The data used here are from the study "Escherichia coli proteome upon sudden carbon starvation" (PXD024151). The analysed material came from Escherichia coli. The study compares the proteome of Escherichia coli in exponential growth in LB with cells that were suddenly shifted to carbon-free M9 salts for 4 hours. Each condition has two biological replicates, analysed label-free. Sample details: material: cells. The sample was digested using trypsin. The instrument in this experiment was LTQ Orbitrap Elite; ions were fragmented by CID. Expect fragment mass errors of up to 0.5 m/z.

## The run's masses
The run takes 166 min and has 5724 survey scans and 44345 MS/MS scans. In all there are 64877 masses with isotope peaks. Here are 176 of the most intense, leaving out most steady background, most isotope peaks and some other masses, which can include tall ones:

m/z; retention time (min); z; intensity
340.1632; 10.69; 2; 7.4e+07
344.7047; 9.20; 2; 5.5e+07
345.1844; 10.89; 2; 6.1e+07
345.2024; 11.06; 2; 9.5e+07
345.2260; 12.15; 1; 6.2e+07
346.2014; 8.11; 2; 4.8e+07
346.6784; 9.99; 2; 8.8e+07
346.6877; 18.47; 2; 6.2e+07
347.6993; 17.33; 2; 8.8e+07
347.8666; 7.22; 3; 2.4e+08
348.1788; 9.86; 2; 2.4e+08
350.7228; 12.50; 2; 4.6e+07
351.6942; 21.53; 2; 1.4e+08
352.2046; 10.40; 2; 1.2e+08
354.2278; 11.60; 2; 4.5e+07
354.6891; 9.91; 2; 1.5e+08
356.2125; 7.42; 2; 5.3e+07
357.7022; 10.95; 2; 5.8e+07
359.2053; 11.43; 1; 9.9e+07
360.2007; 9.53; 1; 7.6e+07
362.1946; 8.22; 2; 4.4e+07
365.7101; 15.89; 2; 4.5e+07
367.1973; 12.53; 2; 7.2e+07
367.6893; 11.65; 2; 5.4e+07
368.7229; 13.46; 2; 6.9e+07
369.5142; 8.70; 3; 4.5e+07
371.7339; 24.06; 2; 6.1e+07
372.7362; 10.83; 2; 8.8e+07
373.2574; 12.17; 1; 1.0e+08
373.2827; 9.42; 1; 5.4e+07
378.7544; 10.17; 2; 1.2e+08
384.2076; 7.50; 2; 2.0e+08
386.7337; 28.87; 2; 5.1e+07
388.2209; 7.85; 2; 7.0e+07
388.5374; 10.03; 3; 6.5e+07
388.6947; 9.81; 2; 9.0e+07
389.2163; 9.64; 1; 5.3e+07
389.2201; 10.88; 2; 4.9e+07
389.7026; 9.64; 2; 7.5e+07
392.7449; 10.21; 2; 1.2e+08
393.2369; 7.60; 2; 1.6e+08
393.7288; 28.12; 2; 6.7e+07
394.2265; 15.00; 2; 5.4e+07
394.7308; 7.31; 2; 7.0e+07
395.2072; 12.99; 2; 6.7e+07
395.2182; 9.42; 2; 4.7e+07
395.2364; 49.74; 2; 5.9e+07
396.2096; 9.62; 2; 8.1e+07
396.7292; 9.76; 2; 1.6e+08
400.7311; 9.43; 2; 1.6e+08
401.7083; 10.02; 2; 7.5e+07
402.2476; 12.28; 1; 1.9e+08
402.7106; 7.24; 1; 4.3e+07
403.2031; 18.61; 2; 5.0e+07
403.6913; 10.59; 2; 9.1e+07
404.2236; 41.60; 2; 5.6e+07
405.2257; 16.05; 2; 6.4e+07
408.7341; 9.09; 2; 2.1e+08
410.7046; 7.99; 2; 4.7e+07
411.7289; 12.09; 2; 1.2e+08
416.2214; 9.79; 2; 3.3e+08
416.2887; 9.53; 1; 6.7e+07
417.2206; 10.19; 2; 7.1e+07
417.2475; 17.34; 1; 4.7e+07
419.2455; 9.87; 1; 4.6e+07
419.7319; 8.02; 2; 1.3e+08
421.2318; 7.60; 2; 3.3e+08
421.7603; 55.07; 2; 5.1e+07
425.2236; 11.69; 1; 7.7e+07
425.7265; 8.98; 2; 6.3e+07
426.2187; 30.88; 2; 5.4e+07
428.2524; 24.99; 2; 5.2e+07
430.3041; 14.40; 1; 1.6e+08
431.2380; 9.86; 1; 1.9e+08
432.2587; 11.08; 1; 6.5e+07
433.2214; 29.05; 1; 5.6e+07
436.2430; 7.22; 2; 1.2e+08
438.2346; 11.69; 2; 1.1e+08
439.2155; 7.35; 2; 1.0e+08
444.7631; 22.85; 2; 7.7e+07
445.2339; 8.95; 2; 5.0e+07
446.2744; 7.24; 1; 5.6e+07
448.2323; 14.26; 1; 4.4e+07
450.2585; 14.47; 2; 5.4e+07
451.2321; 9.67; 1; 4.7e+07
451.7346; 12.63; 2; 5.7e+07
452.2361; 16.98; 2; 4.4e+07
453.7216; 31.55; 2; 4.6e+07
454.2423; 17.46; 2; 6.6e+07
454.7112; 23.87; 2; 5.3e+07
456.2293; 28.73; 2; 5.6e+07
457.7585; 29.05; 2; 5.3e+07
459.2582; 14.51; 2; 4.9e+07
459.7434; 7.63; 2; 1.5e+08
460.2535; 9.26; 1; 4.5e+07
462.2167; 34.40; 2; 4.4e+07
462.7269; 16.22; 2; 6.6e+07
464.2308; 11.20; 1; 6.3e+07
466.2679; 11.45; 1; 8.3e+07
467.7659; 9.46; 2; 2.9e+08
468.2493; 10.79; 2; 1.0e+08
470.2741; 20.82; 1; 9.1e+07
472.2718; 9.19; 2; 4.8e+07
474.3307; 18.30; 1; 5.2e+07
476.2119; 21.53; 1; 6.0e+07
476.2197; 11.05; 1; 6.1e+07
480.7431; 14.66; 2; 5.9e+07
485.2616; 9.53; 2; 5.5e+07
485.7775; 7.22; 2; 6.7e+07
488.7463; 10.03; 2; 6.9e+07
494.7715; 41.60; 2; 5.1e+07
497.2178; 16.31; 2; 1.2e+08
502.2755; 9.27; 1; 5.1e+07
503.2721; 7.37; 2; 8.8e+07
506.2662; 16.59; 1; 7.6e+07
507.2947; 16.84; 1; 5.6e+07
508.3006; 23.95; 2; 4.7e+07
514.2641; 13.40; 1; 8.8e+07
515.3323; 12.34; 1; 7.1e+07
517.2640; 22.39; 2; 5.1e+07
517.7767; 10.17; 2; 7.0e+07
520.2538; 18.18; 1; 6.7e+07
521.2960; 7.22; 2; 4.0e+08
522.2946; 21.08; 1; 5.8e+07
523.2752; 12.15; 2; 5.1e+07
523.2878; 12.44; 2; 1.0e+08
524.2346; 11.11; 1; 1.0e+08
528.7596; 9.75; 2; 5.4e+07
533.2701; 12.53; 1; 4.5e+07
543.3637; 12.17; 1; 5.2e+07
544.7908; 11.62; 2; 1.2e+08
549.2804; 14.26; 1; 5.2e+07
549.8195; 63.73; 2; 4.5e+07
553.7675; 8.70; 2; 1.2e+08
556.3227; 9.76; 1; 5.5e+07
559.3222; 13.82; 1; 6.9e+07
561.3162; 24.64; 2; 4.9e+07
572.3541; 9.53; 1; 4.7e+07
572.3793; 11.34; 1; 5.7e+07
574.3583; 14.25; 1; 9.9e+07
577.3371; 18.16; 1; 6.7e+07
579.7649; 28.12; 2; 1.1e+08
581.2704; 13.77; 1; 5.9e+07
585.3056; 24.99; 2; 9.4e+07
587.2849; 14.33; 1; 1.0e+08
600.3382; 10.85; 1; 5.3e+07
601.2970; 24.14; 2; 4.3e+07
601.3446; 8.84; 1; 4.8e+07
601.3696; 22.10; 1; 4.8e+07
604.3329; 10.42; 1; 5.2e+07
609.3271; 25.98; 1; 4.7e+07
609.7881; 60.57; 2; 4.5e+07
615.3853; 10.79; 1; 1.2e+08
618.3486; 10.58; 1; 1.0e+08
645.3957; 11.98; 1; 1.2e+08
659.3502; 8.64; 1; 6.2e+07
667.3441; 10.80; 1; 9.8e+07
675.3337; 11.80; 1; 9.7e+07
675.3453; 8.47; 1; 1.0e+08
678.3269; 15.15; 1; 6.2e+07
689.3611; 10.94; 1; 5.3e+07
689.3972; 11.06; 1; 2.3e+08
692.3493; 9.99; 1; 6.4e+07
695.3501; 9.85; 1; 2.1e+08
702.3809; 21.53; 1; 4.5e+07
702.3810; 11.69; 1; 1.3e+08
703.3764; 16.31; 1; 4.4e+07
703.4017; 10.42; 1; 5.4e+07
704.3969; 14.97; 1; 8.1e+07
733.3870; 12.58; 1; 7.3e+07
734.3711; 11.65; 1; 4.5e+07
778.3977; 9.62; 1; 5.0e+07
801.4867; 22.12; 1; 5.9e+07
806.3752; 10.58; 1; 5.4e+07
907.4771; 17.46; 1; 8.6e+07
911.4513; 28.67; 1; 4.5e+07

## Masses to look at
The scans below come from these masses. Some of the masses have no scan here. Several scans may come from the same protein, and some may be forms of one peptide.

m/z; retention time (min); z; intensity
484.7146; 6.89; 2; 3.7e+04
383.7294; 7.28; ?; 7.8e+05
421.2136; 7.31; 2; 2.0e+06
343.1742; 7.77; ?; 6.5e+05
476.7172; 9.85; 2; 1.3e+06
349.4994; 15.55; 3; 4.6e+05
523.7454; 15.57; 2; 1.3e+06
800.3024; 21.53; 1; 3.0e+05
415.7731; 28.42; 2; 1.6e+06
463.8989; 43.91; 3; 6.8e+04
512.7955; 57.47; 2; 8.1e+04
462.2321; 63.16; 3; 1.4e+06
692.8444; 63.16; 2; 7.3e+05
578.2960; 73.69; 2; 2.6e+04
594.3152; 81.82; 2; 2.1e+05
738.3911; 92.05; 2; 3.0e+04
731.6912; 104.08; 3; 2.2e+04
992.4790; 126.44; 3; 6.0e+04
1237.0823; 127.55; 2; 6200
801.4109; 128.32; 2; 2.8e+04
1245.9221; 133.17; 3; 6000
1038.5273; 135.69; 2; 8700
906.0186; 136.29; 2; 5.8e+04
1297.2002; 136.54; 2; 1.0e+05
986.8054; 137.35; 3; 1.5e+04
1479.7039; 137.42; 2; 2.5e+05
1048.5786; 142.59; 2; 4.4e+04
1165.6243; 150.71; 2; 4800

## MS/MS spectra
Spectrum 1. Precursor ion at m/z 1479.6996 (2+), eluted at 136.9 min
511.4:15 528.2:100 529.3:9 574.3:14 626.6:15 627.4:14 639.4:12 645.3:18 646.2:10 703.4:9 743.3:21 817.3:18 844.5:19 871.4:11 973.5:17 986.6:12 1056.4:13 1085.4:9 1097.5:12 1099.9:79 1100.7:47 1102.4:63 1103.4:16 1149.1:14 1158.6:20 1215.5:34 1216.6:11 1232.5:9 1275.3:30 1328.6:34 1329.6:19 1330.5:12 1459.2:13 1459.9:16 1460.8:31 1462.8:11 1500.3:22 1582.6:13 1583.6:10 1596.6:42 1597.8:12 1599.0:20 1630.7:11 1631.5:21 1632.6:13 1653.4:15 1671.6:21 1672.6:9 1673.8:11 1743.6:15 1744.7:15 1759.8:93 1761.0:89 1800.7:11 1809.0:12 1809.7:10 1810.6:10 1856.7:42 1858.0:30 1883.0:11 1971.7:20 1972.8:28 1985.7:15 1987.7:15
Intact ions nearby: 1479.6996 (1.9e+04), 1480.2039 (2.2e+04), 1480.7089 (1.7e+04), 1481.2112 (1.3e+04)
Call: [Gln->pyro-Glu]-QVAEYADGIGPDYHMLIEETSQPGNIK
Chance of being right: 99%
Other possibilities: nothing close
Protein: Glycerophosphodiester phosphodiesterase, periplasmic (glpQ, P09394)
Ion assignments:
y5	528.2
y5 isotope	529.3
b5	574.3
b6	645.3
b6 isotope	646.2
y7	743.3
b8	817.3
y8	844.5
y9	973.5
y17^2+	986.6
a11	1056.4
y10-NH3	1085.4
y20^2+	1099.9
y10	1102.4
y10 isotope	1103.4
y11	1215.5
y11 isotope	1216.6
y12	1328.6
y12 isotope	1329.6
y13	1459.9
y14	1596.6
y14 isotope	1597.8
b15	1630.7
b16	1743.6
b16 isotope	1744.7
y15	1759.8
y15 isotope	1761.0
b17	1856.7
y17	1971.7
y17 isotope	1972.8
b18	1985.7

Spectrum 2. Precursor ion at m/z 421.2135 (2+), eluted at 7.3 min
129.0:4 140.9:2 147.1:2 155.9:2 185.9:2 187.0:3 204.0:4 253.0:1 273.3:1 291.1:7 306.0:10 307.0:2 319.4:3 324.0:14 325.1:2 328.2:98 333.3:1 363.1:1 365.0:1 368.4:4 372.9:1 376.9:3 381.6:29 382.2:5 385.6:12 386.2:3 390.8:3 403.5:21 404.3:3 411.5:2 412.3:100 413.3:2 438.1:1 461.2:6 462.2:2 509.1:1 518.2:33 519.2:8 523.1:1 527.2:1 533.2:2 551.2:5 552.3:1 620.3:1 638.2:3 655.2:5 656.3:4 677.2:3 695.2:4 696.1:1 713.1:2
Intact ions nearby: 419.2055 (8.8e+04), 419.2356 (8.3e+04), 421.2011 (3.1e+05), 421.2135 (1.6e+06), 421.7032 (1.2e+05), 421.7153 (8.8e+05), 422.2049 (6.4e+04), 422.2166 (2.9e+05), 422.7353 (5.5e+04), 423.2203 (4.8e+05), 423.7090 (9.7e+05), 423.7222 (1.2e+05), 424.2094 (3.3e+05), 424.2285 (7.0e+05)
Call: ADHGGISGK
Chance of being right: 99%
Other possibilities: nothing close
Protein: Uncharacterized tRNA/rRNA methyltransferase YfiF (yfiF, P0AGJ6)
Ion assignments:
y1-H2O	129.0
y1	147.1
y2-H2O	185.9
y2	204.0
y3	291.1
b3-H2O	306.0
b3	324.0
y7^2+	328.2
y8^2+	385.6
y4-H2O	386.2
y4	404.3
precursor-H2O^2+	412.3
y5	461.2
y5 isotope	462.2
y6	518.2
y6 isotope	519.2
b6	551.2
b6 isotope	552.3
y7	655.2
b8-H2O	677.2
b8	695.2
b8 isotope	696.1

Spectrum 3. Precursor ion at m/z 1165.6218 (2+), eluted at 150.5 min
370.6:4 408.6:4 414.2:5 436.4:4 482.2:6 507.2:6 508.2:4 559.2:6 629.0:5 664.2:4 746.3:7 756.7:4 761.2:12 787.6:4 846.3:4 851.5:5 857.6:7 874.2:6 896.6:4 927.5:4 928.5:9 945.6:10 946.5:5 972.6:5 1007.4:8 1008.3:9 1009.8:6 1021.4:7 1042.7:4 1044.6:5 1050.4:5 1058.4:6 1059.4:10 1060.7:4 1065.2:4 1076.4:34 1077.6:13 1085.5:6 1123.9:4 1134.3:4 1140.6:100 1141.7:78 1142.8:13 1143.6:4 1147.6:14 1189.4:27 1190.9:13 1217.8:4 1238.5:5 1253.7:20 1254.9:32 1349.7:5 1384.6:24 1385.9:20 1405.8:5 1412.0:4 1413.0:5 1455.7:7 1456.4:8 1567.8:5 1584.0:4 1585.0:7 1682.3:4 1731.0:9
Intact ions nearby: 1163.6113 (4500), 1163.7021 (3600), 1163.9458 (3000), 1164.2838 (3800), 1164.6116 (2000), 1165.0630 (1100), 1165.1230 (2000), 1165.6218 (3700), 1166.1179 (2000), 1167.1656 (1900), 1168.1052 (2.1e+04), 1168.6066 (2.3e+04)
Call: AMLPDAFQAMLPAPLASVASTVK selected as M+1
Chance of being right: 90%
Other possibilities: nothing close
Protein: Protease 4 (sppA, P08395)
Ion assignments:
b7	746.3
a8	846.3
b8	874.2
b9-H2O	927.5
b9-NH3	928.5
b9	945.6
b9 isotope	946.5
y10	972.6
b10-H2O	1058.4
b10-NH3	1059.4
b10	1076.4
b10 isotope	1077.6
y12	1140.6
y12 isotope	1141.7
b11	1189.4
y13	1253.7
y14	1384.6
y15	1455.7
b15	1567.8
y16	1584.0
y17	1731.0

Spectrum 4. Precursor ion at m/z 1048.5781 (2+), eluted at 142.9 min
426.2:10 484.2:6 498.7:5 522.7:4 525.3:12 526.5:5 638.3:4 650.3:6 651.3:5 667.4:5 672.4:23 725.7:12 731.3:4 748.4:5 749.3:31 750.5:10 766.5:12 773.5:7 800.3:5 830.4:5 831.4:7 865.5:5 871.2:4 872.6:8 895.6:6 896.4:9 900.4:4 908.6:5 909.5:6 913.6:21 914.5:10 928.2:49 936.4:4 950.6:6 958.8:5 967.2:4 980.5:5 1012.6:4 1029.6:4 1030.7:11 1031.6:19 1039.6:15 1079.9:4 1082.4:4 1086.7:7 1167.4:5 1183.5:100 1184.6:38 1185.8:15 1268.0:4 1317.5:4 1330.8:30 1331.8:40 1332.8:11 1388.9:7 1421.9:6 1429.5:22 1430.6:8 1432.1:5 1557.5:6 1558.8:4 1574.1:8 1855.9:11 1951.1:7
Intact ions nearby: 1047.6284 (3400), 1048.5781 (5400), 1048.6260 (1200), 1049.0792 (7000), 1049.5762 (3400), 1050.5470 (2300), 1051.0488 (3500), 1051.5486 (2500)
Call: QIPAEQVFPGAQGLLEGLTK
Chance of being right: 99%
Other possibilities: nothing close
Protein: Protease 4 (sppA, P08395)
Ion assignments:
b6-NH3	650.3
b6	667.4
b7-H2O	748.4
b7-NH3	749.3
b7-NH3 isotope	750.5
b7	766.5
y7	773.5
y8	830.4
b8-H2O	895.6
b8-NH3	896.4
b8	913.6
b8 isotope	914.5
y18^2+	928.2
y9	958.8
y10-NH3	1012.6
y10	1029.6
precursor-H2O^2+	1039.6
y11	1086.7
y12	1183.5
y12 isotope	1184.6
y13	1330.8
y19-NH3	1951.1

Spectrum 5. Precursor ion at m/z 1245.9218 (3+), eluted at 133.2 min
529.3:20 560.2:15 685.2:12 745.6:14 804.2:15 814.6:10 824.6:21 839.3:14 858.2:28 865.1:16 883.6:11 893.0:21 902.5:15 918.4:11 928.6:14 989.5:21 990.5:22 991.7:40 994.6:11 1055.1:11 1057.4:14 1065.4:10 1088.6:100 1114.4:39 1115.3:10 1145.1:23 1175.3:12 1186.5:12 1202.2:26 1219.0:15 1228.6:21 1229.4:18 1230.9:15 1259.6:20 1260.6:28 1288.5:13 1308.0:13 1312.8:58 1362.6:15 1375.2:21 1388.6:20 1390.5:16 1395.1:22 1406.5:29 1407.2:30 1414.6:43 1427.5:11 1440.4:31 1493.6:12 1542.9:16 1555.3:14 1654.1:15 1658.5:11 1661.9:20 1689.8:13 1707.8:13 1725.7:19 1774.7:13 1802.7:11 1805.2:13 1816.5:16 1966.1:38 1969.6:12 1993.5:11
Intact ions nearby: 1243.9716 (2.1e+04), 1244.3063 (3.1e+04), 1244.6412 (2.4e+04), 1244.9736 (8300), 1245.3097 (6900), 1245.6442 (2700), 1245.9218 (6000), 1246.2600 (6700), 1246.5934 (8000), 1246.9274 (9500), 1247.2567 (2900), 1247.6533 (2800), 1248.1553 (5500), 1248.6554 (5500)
Call: TPADTGDSIGVVFANGAIMDGEETQGNVGGDTTAAQIR
Chance of being right: 60%
Other possibilities: nothing close
Protein: Protease 4 (sppA, P08395), if the peptide is right
Ion assignments:
b9	858.2
y18^2+	902.5
y10	989.5
y11	1088.6
b24^2+	1175.3
y13	1259.6
b13	1260.6

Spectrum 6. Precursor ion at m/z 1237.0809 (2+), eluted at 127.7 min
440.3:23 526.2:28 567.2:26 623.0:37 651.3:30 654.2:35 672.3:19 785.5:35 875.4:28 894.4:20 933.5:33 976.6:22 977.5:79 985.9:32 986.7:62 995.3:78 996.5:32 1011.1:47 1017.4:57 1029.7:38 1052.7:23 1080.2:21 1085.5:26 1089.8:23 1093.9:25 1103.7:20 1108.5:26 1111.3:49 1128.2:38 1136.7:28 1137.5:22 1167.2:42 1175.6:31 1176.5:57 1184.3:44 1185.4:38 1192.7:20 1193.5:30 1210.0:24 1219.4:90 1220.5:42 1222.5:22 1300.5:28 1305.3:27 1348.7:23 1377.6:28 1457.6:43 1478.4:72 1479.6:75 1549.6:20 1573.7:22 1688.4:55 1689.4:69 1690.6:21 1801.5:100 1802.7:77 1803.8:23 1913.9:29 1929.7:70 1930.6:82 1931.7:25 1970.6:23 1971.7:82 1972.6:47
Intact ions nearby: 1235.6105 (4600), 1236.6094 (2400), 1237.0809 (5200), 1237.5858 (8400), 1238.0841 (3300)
Call: SIGNMPPANQDHDTPLLQQYFS
Chance of being right: 99%
Other possibilities: nothing close
Protein: Adenylate cyclase (cyaA, Q8XAP1)
Ion assignments:
y5	672.3
y17^2+	985.9
y8	995.3
y8 isotope	996.5
y19^2+	1108.5
y20^2+	1136.7
b21^2+ or y21-H2O^2+	1184.3
y21^2+	1193.5
b14	1478.4
b14 isotope	1479.6
b16	1688.4
b16 isotope	1689.4
b17	1801.5
b17 isotope	1802.7
b18	1929.7
b18 isotope	1930.6
y17	1970.6

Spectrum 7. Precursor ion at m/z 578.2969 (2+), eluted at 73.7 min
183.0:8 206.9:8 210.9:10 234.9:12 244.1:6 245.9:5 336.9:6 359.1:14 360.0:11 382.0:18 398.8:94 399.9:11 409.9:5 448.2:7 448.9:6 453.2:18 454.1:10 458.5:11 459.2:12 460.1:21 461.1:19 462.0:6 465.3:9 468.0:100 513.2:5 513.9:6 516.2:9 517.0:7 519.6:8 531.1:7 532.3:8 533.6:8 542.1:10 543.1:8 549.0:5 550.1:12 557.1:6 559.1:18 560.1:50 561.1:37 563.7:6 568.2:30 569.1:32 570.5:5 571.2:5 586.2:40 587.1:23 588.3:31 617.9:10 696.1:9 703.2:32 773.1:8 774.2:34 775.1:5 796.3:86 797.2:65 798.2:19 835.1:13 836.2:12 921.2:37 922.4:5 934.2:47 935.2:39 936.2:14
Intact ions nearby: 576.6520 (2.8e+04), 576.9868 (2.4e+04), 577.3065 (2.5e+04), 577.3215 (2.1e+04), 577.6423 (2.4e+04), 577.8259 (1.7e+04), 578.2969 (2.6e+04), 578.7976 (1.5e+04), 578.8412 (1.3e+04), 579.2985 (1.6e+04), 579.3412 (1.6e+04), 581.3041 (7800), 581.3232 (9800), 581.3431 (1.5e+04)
Call: AYFADGATLAR
Chance of being right: 99%
Other possibilities: nothing close
Protein: N-acetylmuramoyl-L-alanine amidase AmiC (amiC, P63883)
Ion assignments:
a2	206.9
b2	234.9
y2	245.9
y3	359.1
b3	382.0
b4	453.2
y4	460.1
y5-H2O	513.2
y5	531.1
b5-H2O	550.1
b5	568.2
precursor-H2O^2+	569.1
y6-NH3	571.2
y6	588.3
b7	696.1
y7	703.2
y8	774.2
y8 isotope	775.1
y9	921.2
y9 isotope	922.4

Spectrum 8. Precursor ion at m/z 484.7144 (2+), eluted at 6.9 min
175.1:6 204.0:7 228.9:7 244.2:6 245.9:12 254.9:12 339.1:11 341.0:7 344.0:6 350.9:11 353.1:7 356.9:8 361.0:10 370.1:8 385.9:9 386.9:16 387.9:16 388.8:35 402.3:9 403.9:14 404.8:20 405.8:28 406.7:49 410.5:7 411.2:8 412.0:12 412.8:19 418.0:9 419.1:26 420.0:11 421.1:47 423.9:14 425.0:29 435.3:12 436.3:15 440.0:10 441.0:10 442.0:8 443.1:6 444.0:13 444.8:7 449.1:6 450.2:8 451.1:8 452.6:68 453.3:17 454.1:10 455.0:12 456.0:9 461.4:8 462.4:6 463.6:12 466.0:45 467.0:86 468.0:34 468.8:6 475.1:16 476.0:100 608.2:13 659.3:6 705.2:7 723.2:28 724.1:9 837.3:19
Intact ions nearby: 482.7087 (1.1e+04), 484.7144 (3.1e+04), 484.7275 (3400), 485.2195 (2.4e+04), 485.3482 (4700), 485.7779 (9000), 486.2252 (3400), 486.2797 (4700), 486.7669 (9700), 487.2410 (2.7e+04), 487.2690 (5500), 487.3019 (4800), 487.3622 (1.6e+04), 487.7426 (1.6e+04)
Call: MNDEM[Oxidation]KGK
Chance of being right: 99%
Other possibilities: nothing close
Protein: Uncharacterized tRNA/rRNA methyltransferase YfiF (yfiF, P0AGJ6)
Ion assignments:
y2	204.0
b2-NH3	228.9
b2	245.9
b3-NH3	344.0
b3	361.0
y7^2+	419.1
precursor-H2O^2+	476.0
y5	608.2
y6-H2O	705.2
y6	723.2
y6 isotope	724.1
y7	837.3

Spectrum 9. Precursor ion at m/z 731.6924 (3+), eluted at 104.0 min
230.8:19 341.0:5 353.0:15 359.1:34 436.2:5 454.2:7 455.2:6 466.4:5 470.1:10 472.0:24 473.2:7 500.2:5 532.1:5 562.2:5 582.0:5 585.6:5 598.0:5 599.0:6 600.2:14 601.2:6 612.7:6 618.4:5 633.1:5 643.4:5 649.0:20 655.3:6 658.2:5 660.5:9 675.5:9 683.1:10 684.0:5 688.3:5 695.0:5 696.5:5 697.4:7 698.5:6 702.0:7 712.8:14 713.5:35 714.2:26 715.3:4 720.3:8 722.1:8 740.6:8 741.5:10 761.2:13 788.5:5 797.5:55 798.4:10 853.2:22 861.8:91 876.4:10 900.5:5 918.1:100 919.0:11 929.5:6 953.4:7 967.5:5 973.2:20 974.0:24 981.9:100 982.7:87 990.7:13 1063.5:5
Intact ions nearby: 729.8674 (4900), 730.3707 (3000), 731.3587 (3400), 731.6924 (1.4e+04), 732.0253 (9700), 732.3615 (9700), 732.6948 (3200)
Call: TEQLQLDTAMWDTAQAKDK
Chance of being right: 99%
Other possibilities: nothing close
Protein: D-galactose/methyl-galactoside binding periplasmic protein MglB (mglB, P0AEE5)
Ion assignments:
b2	230.8
b3-H2O	341.0
b3	359.1
b4	472.0
b4 isotope	473.2
b5	600.2
b5 isotope	601.2
y6	660.5
y12^2+	683.1
b6	713.5
y13^2+	740.6
y7	761.2
y14^2+	797.5
y15^2+	861.8
y8	876.4
y16^2+	918.1
b8	929.5
y17^2+	981.9

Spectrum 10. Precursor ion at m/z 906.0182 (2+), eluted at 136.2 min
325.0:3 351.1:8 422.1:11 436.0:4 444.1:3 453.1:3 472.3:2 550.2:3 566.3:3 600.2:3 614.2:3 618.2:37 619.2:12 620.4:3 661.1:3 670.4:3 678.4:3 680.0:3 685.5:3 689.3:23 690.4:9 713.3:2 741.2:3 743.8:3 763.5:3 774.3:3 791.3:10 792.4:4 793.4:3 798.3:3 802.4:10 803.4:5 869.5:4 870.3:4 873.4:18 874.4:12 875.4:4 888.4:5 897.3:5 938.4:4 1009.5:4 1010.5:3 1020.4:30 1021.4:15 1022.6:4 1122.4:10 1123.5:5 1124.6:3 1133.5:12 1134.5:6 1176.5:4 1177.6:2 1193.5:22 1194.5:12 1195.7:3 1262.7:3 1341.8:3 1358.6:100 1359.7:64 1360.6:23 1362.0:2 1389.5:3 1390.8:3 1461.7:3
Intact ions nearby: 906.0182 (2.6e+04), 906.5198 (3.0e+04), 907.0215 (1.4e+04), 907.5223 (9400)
Call: [Gln->pyro-Glu]-QNVKPQLFALAPVAGFK
Chance of being right: 99%
Other possibilities: nothing close
Protein: N-acetylmuramoyl-L-alanine amidase AmiC (amiC, P63883)
Ion assignments:
b3	325.0
y3	351.1
y4	422.1
b4-NH3	436.0
b4	453.1
b5	550.2
y6-H2O	600.2
y6	618.2
y6 isotope	619.2
y7	689.3
y7 isotope	690.4
b7-NH3	774.3
b7	791.3
b7 isotope	792.4
y8	802.4
y8 isotope	803.4
y9	873.4
y9 isotope	874.4
b8	938.4
b9	1009.5
b9 isotope	1010.5
y10	1020.4
y10 isotope	1021.4
b10	1122.4
b10 isotope	1123.5
y11	1133.5
y11 isotope	1134.5
b11-NH3	1176.5
b11-NH3 isotope	1177.6
b11	1193.5
b11 isotope	1194.5
a12	1262.7
y13	1358.6
y13 isotope	1359.7
b13	1389.5

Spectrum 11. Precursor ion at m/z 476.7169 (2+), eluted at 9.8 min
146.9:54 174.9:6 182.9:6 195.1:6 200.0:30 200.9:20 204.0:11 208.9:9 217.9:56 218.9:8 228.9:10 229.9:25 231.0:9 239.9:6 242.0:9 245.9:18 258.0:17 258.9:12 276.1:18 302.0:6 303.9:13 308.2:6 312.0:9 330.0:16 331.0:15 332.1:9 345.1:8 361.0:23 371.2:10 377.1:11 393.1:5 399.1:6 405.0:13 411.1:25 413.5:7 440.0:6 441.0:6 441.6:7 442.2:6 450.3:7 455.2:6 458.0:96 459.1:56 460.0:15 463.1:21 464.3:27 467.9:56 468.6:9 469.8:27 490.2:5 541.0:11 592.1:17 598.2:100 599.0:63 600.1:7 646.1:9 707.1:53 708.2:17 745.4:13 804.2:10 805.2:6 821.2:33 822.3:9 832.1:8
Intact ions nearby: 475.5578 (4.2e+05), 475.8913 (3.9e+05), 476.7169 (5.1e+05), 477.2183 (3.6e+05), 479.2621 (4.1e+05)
Compared with scan 8, this peptide measures about 16.00 Da lighter. The peaks in common include that scan's b2, b3 and y2. Moved by the same mass, divided by the ion's charge: scan 8's y5 to 592.1, y6 to 707.1, y7 to 821.2, y7^2+ to 411.1.
Call: MNDEMKGK
Chance of being right: 99%
Other possibilities: nothing close
Protein: Uncharacterized tRNA/rRNA methyltransferase YfiF (yfiF, P0AGJ6)
Ion assignments:
y1	146.9
y2	204.0
a2	217.9
b2-NH3	228.9
b2	245.9
y3	332.1
b3	361.0
y7^2+	411.1
y4	463.1
precursor-H2O^2+	467.9
y5	592.1
y6	707.1
y6 isotope	708.2
y7-NH3	804.2
y7-NH3 isotope	805.2
y7	821.2
y7 isotope	822.3

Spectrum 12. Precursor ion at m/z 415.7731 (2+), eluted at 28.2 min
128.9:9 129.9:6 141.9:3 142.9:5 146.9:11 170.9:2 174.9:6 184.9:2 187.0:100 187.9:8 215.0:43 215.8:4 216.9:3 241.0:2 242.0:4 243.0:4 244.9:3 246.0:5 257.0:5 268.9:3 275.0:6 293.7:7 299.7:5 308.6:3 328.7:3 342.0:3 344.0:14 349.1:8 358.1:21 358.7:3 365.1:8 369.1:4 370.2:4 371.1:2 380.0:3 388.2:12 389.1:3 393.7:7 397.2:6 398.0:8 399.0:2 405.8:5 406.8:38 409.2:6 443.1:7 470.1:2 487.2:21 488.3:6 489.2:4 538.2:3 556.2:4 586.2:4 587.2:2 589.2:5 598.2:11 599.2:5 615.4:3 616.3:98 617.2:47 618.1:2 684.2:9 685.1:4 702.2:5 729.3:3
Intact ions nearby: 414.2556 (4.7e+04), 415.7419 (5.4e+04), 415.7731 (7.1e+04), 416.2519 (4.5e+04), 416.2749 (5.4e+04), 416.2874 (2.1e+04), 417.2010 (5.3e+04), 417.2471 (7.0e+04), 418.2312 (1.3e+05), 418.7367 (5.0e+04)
Call: TLEVLKK
Chance of being right: 98%
Other possibilities: nothing close
Protein: Glycerophosphodiester phosphodiesterase, periplasmic (glpQ, P09394) (or a close relative)
Ion assignments:
y1-H2O	128.9
y1	146.9
a2	187.0
b2	215.0
y2	275.0
b3	344.0
y6^2+	365.1
y3	388.2
y3 isotope	389.1
precursor-H2O^2+	406.8
b4	443.1
y4	487.2
y4 isotope	488.3
b5-H2O	538.2
b5	556.2
y5-H2O	598.2
y5	616.3
y5 isotope	617.2
b6	684.2
b6 isotope	685.1
y6	729.3

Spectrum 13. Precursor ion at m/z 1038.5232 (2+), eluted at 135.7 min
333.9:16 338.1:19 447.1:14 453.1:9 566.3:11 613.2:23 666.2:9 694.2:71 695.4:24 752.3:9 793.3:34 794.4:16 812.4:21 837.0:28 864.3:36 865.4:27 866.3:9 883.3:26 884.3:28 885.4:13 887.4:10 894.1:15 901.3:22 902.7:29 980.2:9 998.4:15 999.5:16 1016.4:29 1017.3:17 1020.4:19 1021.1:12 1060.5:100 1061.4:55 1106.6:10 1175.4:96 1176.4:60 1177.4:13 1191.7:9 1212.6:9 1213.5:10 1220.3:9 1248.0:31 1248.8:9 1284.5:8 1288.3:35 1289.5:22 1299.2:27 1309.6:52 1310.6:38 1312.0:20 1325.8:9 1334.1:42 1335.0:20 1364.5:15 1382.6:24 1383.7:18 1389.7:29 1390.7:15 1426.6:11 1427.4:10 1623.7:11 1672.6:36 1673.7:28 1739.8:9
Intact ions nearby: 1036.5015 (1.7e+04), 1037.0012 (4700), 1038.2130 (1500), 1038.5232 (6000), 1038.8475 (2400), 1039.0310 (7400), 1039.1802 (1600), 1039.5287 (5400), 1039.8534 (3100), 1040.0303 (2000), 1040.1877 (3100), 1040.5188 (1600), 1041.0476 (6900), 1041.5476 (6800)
Call: SSQTPWTLDPVAVGALDYR
Chance of being right: 90%
Other possibilities: nothing close
Protein: Hydroxyethylthiazole kinase (thiM, P76423)
Ion assignments:
y2	338.1
y3	453.1
y4	566.3
y6	694.2
y7	793.3
y7 isotope	794.4
y15^2+	837.0
y8	864.3
b8-H2O	883.3
b8-NH3	884.3
b8-NH3 isotope	885.4
y16^2+	887.4
b8	901.3
b9-H2O	998.4
b9	1016.4
b9 isotope	1017.3
y10	1060.5
y10 isotope	1061.4
y11	1175.4
y11 isotope	1176.4
b11	1212.6
b13-H2O	1364.5
b13	1382.6
b13 isotope	1383.7
y13	1389.7
y13 isotope	1390.7
b16	1623.7

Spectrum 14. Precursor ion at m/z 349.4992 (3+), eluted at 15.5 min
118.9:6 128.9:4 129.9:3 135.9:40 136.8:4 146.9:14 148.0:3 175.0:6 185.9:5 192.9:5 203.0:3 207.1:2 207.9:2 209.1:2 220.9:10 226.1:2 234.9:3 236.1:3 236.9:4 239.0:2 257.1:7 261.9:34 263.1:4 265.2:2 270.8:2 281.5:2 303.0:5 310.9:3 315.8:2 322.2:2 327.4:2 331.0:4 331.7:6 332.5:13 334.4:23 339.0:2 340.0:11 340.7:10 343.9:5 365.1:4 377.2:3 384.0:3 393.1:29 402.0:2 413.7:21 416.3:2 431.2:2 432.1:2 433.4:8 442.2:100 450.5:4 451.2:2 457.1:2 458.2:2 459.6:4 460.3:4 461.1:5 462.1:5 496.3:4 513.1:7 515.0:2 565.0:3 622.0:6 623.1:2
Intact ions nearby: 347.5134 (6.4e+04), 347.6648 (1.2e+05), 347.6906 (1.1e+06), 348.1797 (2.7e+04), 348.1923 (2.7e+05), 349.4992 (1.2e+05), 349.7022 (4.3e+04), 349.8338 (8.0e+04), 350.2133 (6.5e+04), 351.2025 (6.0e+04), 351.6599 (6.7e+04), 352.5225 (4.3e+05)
Call: YGYTGKDDK
Chance of being right: 99%
Other possibilities: nothing close
Protein: Glycerophosphodiester phosphodiesterase, periplasmic (glpQ, P09394)
Ion assignments:
Imm-Y	135.9
y1	146.9
b2	220.9
y2	261.9
y6^2+	332.5
b3	384.0
b7^2+	393.1
y7^2+	413.7
y8^2+	442.2

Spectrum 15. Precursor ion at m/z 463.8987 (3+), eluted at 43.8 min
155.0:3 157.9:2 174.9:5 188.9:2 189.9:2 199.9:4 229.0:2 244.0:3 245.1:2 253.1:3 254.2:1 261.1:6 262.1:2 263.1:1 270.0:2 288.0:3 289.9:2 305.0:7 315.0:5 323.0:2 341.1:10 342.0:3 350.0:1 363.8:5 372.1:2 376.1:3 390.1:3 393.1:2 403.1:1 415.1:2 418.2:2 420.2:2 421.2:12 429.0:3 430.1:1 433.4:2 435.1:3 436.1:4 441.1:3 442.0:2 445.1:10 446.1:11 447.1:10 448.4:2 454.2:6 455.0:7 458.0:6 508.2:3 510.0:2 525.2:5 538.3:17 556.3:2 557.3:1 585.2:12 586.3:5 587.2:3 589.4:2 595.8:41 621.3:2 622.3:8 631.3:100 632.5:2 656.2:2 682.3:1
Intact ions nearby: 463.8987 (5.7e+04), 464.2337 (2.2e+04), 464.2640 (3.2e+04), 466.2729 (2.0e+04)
Call: GAADGTNWKIDNK
Chance of being right: 99%
Other possibilities: nothing close
Protein: D-galactose/methyl-galactoside binding periplasmic protein MglB (mglB, P0AEE5)
Ion assignments:
b3	199.9
y2	261.1
b4	315.0
y3	376.1
y11^3+	421.2
y12^3+ or a6	445.1
y9^2+	538.3
y10^2+	595.8
b12^2+ or y11-H2O^2+	622.3
y11^2+	631.3

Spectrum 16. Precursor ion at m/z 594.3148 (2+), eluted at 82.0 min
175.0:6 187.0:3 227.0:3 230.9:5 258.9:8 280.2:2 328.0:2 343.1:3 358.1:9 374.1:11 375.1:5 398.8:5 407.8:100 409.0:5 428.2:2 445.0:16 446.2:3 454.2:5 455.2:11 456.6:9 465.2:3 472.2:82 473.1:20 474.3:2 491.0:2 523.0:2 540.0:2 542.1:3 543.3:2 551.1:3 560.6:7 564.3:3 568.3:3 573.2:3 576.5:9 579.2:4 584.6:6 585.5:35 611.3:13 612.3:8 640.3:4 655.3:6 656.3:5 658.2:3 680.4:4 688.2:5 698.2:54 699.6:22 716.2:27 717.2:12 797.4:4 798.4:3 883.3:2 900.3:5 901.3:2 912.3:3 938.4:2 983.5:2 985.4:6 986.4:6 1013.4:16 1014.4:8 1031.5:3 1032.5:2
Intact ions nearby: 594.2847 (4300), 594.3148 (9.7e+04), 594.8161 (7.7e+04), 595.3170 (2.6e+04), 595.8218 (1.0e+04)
Call: [Gln->pyro-Glu]-QFDVSRPSLR
Chance of being right: 99%
Other possibilities: nothing close
Protein: Pyruvate dehydrogenase complex repressor (pdhR, P0ACM1)
Ion assignments:
y1	175.0
a2	230.9
b2	258.9
y3-NH3 or y6^2+	358.1
b3	374.1
y3	375.1
y7^2+	407.8
a4	445.0
y4-H2O	454.2
y4-NH3 or b4-H2O	455.2
y8^2+	465.2
y4	472.2
b4	473.1
b4 isotope	474.3
b5-H2O	542.1
precursor-H2O^2+	585.5
y5-NH3	611.3
a6	688.2
b6-H2O or y6-NH3	698.2
b6	716.2
b6 isotope	717.2
y7-NH3	797.4
b8-NH3	883.3
b8	900.3
b8 isotope	901.3
y8-NH3	912.3
a9	985.4
b9	1013.4
b9 isotope	1014.4

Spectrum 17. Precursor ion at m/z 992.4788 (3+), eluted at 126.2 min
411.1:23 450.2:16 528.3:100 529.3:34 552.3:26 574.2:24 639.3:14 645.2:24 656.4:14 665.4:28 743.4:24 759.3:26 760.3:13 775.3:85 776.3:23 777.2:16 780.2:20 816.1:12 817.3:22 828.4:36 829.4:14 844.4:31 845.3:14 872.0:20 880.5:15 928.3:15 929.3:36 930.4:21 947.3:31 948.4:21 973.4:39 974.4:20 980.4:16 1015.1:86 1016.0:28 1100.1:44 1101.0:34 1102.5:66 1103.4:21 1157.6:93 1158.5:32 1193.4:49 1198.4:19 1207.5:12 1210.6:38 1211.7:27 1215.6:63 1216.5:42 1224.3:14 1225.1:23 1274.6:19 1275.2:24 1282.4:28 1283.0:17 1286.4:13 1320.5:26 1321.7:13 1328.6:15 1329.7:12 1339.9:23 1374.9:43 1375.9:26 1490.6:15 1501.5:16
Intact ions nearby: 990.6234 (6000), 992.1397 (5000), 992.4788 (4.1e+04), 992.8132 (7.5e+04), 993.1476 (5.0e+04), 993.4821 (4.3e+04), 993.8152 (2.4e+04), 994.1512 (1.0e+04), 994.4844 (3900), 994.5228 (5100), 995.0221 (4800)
Relative to scan 1, this peptide measures about 17.03 Da heavier. Shared peaks include that scan's y5, y7, y8, y9, y10, y11, y12 and y20^2+.
Call: QVAEYADGIGPDYHMLIEETSQPGNIK
Chance of being right: 99%
Other possibilities: nothing close
Protein: Glycerophosphodiester phosphodiesterase, periplasmic (glpQ, P09394)
Ion assignments:
b4-NH3	411.1
y5	528.3
y5 isotope	529.3
b5-NH3	574.2
y6-NH3	639.3
b6-NH3	645.2
y6	656.4
y7	743.4
b7-H2O or b14^2+	759.3
b8-NH3	817.3
y8	844.4
y8 isotope	845.3
y15^2+	880.5
b9	947.3
b9 isotope	948.4
y9	973.4
y9 isotope	974.4
y18^2+	1015.1
y20^2+	1100.1
y10	1102.5
y10 isotope	1103.4
y21^2+	1157.6
y22^2+	1193.4
y11	1215.6
y23^2+	1274.6
y12	1328.6
y12 isotope	1329.7
y25^2+	1374.9

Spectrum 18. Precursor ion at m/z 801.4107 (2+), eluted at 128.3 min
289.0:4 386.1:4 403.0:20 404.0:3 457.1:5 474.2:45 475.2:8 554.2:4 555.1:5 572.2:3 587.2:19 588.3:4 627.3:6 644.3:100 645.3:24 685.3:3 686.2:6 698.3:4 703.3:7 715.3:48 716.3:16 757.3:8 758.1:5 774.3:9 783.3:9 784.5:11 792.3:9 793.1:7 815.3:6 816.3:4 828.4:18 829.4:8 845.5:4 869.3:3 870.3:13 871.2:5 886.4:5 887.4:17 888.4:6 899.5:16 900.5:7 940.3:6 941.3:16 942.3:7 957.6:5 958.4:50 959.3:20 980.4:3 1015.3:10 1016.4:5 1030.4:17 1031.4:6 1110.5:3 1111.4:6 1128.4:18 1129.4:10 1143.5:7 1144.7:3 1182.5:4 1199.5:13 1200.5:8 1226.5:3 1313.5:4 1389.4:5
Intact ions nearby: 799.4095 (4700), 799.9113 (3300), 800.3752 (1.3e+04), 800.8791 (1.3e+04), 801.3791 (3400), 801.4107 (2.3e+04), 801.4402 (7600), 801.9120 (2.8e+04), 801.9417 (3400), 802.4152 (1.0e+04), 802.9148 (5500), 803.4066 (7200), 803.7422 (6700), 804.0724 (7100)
Call: GNASEIMALAGIANGGR
Chance of being right: 99%
Other possibilities: nothing close
Protein: Hydroxyethylthiazole kinase (thiM, P76423)
Ion assignments:
y3	289.0
y4-NH3	386.1
y4	403.0
y4 isotope	404.0
y5-NH3	457.1
y5	474.2
y5 isotope	475.2
b6-H2O	554.2
b6-NH3	555.1
y6	587.2
y6 isotope	588.3
y7-NH3	627.3
y7	644.3
y7 isotope	645.3
b7-H2O	685.3
b7-NH3	686.2
y8-NH3	698.3
b7	703.3
y8	715.3
y8 isotope	716.3
b8-NH3	757.3
b8	774.3
precursor-H2O^2+	792.3
y9	828.4
y9 isotope	829.4
b9-H2O	869.3
b9-NH3	870.3
b9-NH3 isotope	871.2
b9	887.4
b9 isotope	888.4
y10	899.5
y10 isotope	900.5
b10-H2O	940.3
b10-NH3	941.3
b10-NH3 isotope	942.3
b10	958.4
b10 isotope	959.3
b11	1015.3
b11 isotope	1016.4
y11	1030.4
y11 isotope	1031.4
b12-H2O	1110.5
b12-NH3	1111.4
b12	1128.4
b12 isotope	1129.4
y12	1143.5
y12 isotope	1144.7
b13-NH3	1182.5
b13	1199.5
b13 isotope	1200.5
b14	1313.5

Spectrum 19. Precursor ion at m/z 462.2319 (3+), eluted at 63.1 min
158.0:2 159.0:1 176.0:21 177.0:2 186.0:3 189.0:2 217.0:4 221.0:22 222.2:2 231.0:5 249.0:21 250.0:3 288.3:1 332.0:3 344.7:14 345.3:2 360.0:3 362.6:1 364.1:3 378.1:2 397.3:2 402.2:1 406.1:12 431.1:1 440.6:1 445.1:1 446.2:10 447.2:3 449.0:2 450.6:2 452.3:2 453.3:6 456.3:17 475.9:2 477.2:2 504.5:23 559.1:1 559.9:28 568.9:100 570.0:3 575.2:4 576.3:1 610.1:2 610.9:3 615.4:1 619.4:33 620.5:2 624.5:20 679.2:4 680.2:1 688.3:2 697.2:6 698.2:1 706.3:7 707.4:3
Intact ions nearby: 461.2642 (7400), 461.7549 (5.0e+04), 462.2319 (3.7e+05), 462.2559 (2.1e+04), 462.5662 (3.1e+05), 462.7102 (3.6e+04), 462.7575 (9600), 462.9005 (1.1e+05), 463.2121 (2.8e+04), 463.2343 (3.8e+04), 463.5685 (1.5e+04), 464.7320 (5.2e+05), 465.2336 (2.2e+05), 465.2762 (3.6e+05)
Call: FTEGFDIENGKK
Chance of being right: 99%
Other possibilities: nothing close
Protein: Glycerophosphodiester phosphodiesterase, periplasmic (glpQ, P09394)
Ion assignments:
a2	221.0
b2-H2O	231.0
b2	249.0
y6^2+	344.7
b3-H2O	360.0
b7^2+	406.1
y4	446.2
y4 isotope	447.2
precursor-H2O^3+	456.3
y8^2+	475.9
y9^2+	504.5
y10-H2O^2+	559.9
y10^2+	568.9
y5	575.2
y5 isotope	576.3
y11^2+	619.4
b6-H2O	679.2
b6-H2O isotope	680.2
b6	697.2
b6 isotope	698.2

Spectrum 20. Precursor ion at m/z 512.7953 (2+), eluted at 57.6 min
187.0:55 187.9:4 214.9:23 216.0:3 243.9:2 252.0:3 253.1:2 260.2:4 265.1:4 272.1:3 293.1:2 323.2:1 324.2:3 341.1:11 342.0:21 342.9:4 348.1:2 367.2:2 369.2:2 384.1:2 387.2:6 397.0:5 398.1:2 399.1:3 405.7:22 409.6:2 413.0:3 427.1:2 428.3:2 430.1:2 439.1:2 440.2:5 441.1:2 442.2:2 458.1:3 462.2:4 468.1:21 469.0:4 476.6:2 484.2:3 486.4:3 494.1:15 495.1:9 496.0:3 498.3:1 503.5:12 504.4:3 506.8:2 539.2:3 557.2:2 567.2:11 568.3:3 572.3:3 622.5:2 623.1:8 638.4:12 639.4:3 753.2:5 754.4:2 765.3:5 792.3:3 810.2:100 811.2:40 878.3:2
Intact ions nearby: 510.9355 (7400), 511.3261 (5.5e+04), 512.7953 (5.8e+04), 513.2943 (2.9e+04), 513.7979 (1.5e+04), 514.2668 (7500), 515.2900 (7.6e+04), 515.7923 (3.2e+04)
Call: TIGDAVAHLK
Chance of being right: 99%
Other possibilities: nothing close
Protein: tRNA (guanosine(18)-2'-O)-methyltransferase (trmH, P0AGJ3)
Ion assignments:
a2	187.0
b2	214.9
y2	260.2
b3	272.1
b4	387.2
y3	397.0
y3 isotope	398.1
y8^2+	405.7
b5	458.1
y4	468.1
y4 isotope	469.0
precursor-H2O^2+	503.5
b6-H2O	539.2
y5	567.2
y5 isotope	568.3
y6	638.4
y6 isotope	639.4
y7	753.2
y7 isotope	754.4
b8	765.3
y8-H2O	792.3
y8	810.2
y8 isotope	811.2

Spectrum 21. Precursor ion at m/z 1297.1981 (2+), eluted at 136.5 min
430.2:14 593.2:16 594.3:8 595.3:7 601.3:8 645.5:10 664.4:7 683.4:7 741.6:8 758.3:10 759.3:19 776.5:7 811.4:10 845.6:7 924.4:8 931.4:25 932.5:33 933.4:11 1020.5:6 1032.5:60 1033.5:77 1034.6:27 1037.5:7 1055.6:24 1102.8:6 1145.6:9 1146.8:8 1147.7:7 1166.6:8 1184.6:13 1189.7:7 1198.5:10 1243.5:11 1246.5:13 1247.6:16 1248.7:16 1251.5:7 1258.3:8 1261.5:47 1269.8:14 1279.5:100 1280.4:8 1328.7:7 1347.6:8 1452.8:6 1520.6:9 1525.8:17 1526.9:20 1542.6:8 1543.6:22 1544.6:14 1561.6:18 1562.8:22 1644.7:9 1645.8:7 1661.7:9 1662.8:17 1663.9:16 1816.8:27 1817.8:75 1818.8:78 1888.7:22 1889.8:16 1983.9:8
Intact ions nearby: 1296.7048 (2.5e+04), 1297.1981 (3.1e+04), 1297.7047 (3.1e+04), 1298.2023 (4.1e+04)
Call: not identified

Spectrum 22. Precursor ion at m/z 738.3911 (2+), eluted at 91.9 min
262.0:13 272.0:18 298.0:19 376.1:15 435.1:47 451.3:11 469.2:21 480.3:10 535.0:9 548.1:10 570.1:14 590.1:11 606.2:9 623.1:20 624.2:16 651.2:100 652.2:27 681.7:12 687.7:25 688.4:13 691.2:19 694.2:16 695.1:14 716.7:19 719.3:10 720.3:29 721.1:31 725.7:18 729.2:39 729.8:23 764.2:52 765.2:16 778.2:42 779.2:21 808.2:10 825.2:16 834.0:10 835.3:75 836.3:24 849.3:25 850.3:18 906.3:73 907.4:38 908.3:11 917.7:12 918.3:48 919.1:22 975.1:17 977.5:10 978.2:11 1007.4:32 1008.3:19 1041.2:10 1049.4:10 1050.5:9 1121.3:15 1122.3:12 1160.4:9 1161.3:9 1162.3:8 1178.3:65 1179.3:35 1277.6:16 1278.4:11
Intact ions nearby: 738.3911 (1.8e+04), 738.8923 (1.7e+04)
Call: TPVGNTAAICIYPR
Chance of being right: 99%
Other possibilities: nothing close
Protein: Deoxyribose-phosphate aldolase (deoC, P0A6L0)
Ion assignments:
y2	272.0
b3	298.0
y3	435.1
y4	548.1
b6	570.1
b7-H2O	623.1
y5	651.2
y5 isotope	652.2
y13^2+	687.7
b8-H2O	694.2
precursor-H2O^2+	729.2
y6	764.2
y6 isotope	765.2
b9-NH3	808.2
b9	825.2
y7	835.3
y7 isotope	836.3
y8	906.3
y8 isotope	907.4
y9	1007.4
y9 isotope	1008.3
y10	1121.3
y10 isotope	1122.3
y11-H2O	1160.4
y11	1178.3
y11 isotope	1179.3
y12	1277.6
y12 isotope	1278.4

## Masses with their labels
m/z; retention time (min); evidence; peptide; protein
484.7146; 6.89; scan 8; MNDEM[Oxidation]KGK; yfiF
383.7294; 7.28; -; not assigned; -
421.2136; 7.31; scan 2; ADHGGISGK; yfiF
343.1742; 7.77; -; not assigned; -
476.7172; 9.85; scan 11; MNDEMKGK; yfiF
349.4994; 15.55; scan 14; YGYTGKDDK; glpQ
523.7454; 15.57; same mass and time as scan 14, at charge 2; YGYTGKDDK; glpQ
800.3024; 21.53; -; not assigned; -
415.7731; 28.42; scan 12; TLEVLKK; glpQ (or a close relative)
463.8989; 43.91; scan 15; GAADGTNWKIDNK; mglB
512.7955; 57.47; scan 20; TIGDAVAHLK; trmH
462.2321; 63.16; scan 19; FTEGFDIENGKK; glpQ
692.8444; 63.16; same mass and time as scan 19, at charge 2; FTEGFDIENGKK; glpQ
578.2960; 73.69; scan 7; AYFADGATLAR; amiC
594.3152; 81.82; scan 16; [Gln->pyro-Glu]-QFDVSRPSLR; pdhR
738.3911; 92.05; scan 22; TPVGNTAAICIYPR; deoC
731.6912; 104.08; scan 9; TEQLQLDTAMWDTAQAKDK; mglB
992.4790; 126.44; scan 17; QVAEYADGIGPDYHMLIEETSQPGNIK; glpQ
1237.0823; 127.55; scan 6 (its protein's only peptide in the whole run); SIGNMPPANQDHDTPLLQQYFS; cyaA (rests on one peptide)
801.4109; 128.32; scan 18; GNASEIMALAGIANGGR; thiM
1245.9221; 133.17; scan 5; TPADTGDSIGVVFANGAIMDGEETQGNVGGDTTAAQIR (uncertain); sppA, if the peptide is right
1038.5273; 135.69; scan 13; SSQTPWTLDPVAVGALDYR; thiM
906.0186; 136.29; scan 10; [Gln->pyro-Glu]-QNVKPQLFALAPVAGFK; amiC
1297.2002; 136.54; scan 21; not assigned; -
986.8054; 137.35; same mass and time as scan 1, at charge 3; [Gln->pyro-Glu]-QVAEYADGIGPDYHMLIEETSQPGNIK; glpQ
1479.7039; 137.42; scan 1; [Gln->pyro-Glu]-QVAEYADGIGPDYHMLIEETSQPGNIK; glpQ
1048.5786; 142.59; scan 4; QIPAEQVFPGAQGLLEGLTK; sppA
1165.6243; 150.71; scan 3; AMLPDAFQAMLPAPLASVASTVK selected as M+1; sppA

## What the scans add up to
- Scans 1, 12, 14, 17 and 19: 4 peptides of Glycerophosphodiester phosphodiesterase, periplasmic (glpQ, P09394). These scans cover residues 117-128, 189-204 and 269-295 of its 358 residues. 1 of the peptides could also come from a close relative.
- Scans 2, 8 and 11: 2 peptides of Uncharacterized tRNA/rRNA methyltransferase YfiF (yfiF, P0AGJ6). These scans cover residues 1-8 and 84-92 of its 345 residues.
- Scans 3 and 4: 2 peptides of Protease 4 (sppA, P08395). These scans cover residues 248-267 and 570-592 of its 618 residues. Scan 5 may belong here too.
- Scans 7 and 10: 2 peptides of N-acetylmuramoyl-L-alanine amidase AmiC (amiC, P63883). These scans cover residues 119-135 and 405-415 of its 417 residues.
- Scans 9 and 15: 2 peptides of D-galactose/methyl-galactoside binding periplasmic protein MglB (mglB, P0AEE5). These scans cover residues 196-214 and 300-312 of its 332 residues.
- Scans 13 and 18: 2 peptides of Hydroxyethylthiazole kinase (thiM, P76423). These scans cover residues 91-109 and 126-142 of its 262 residues.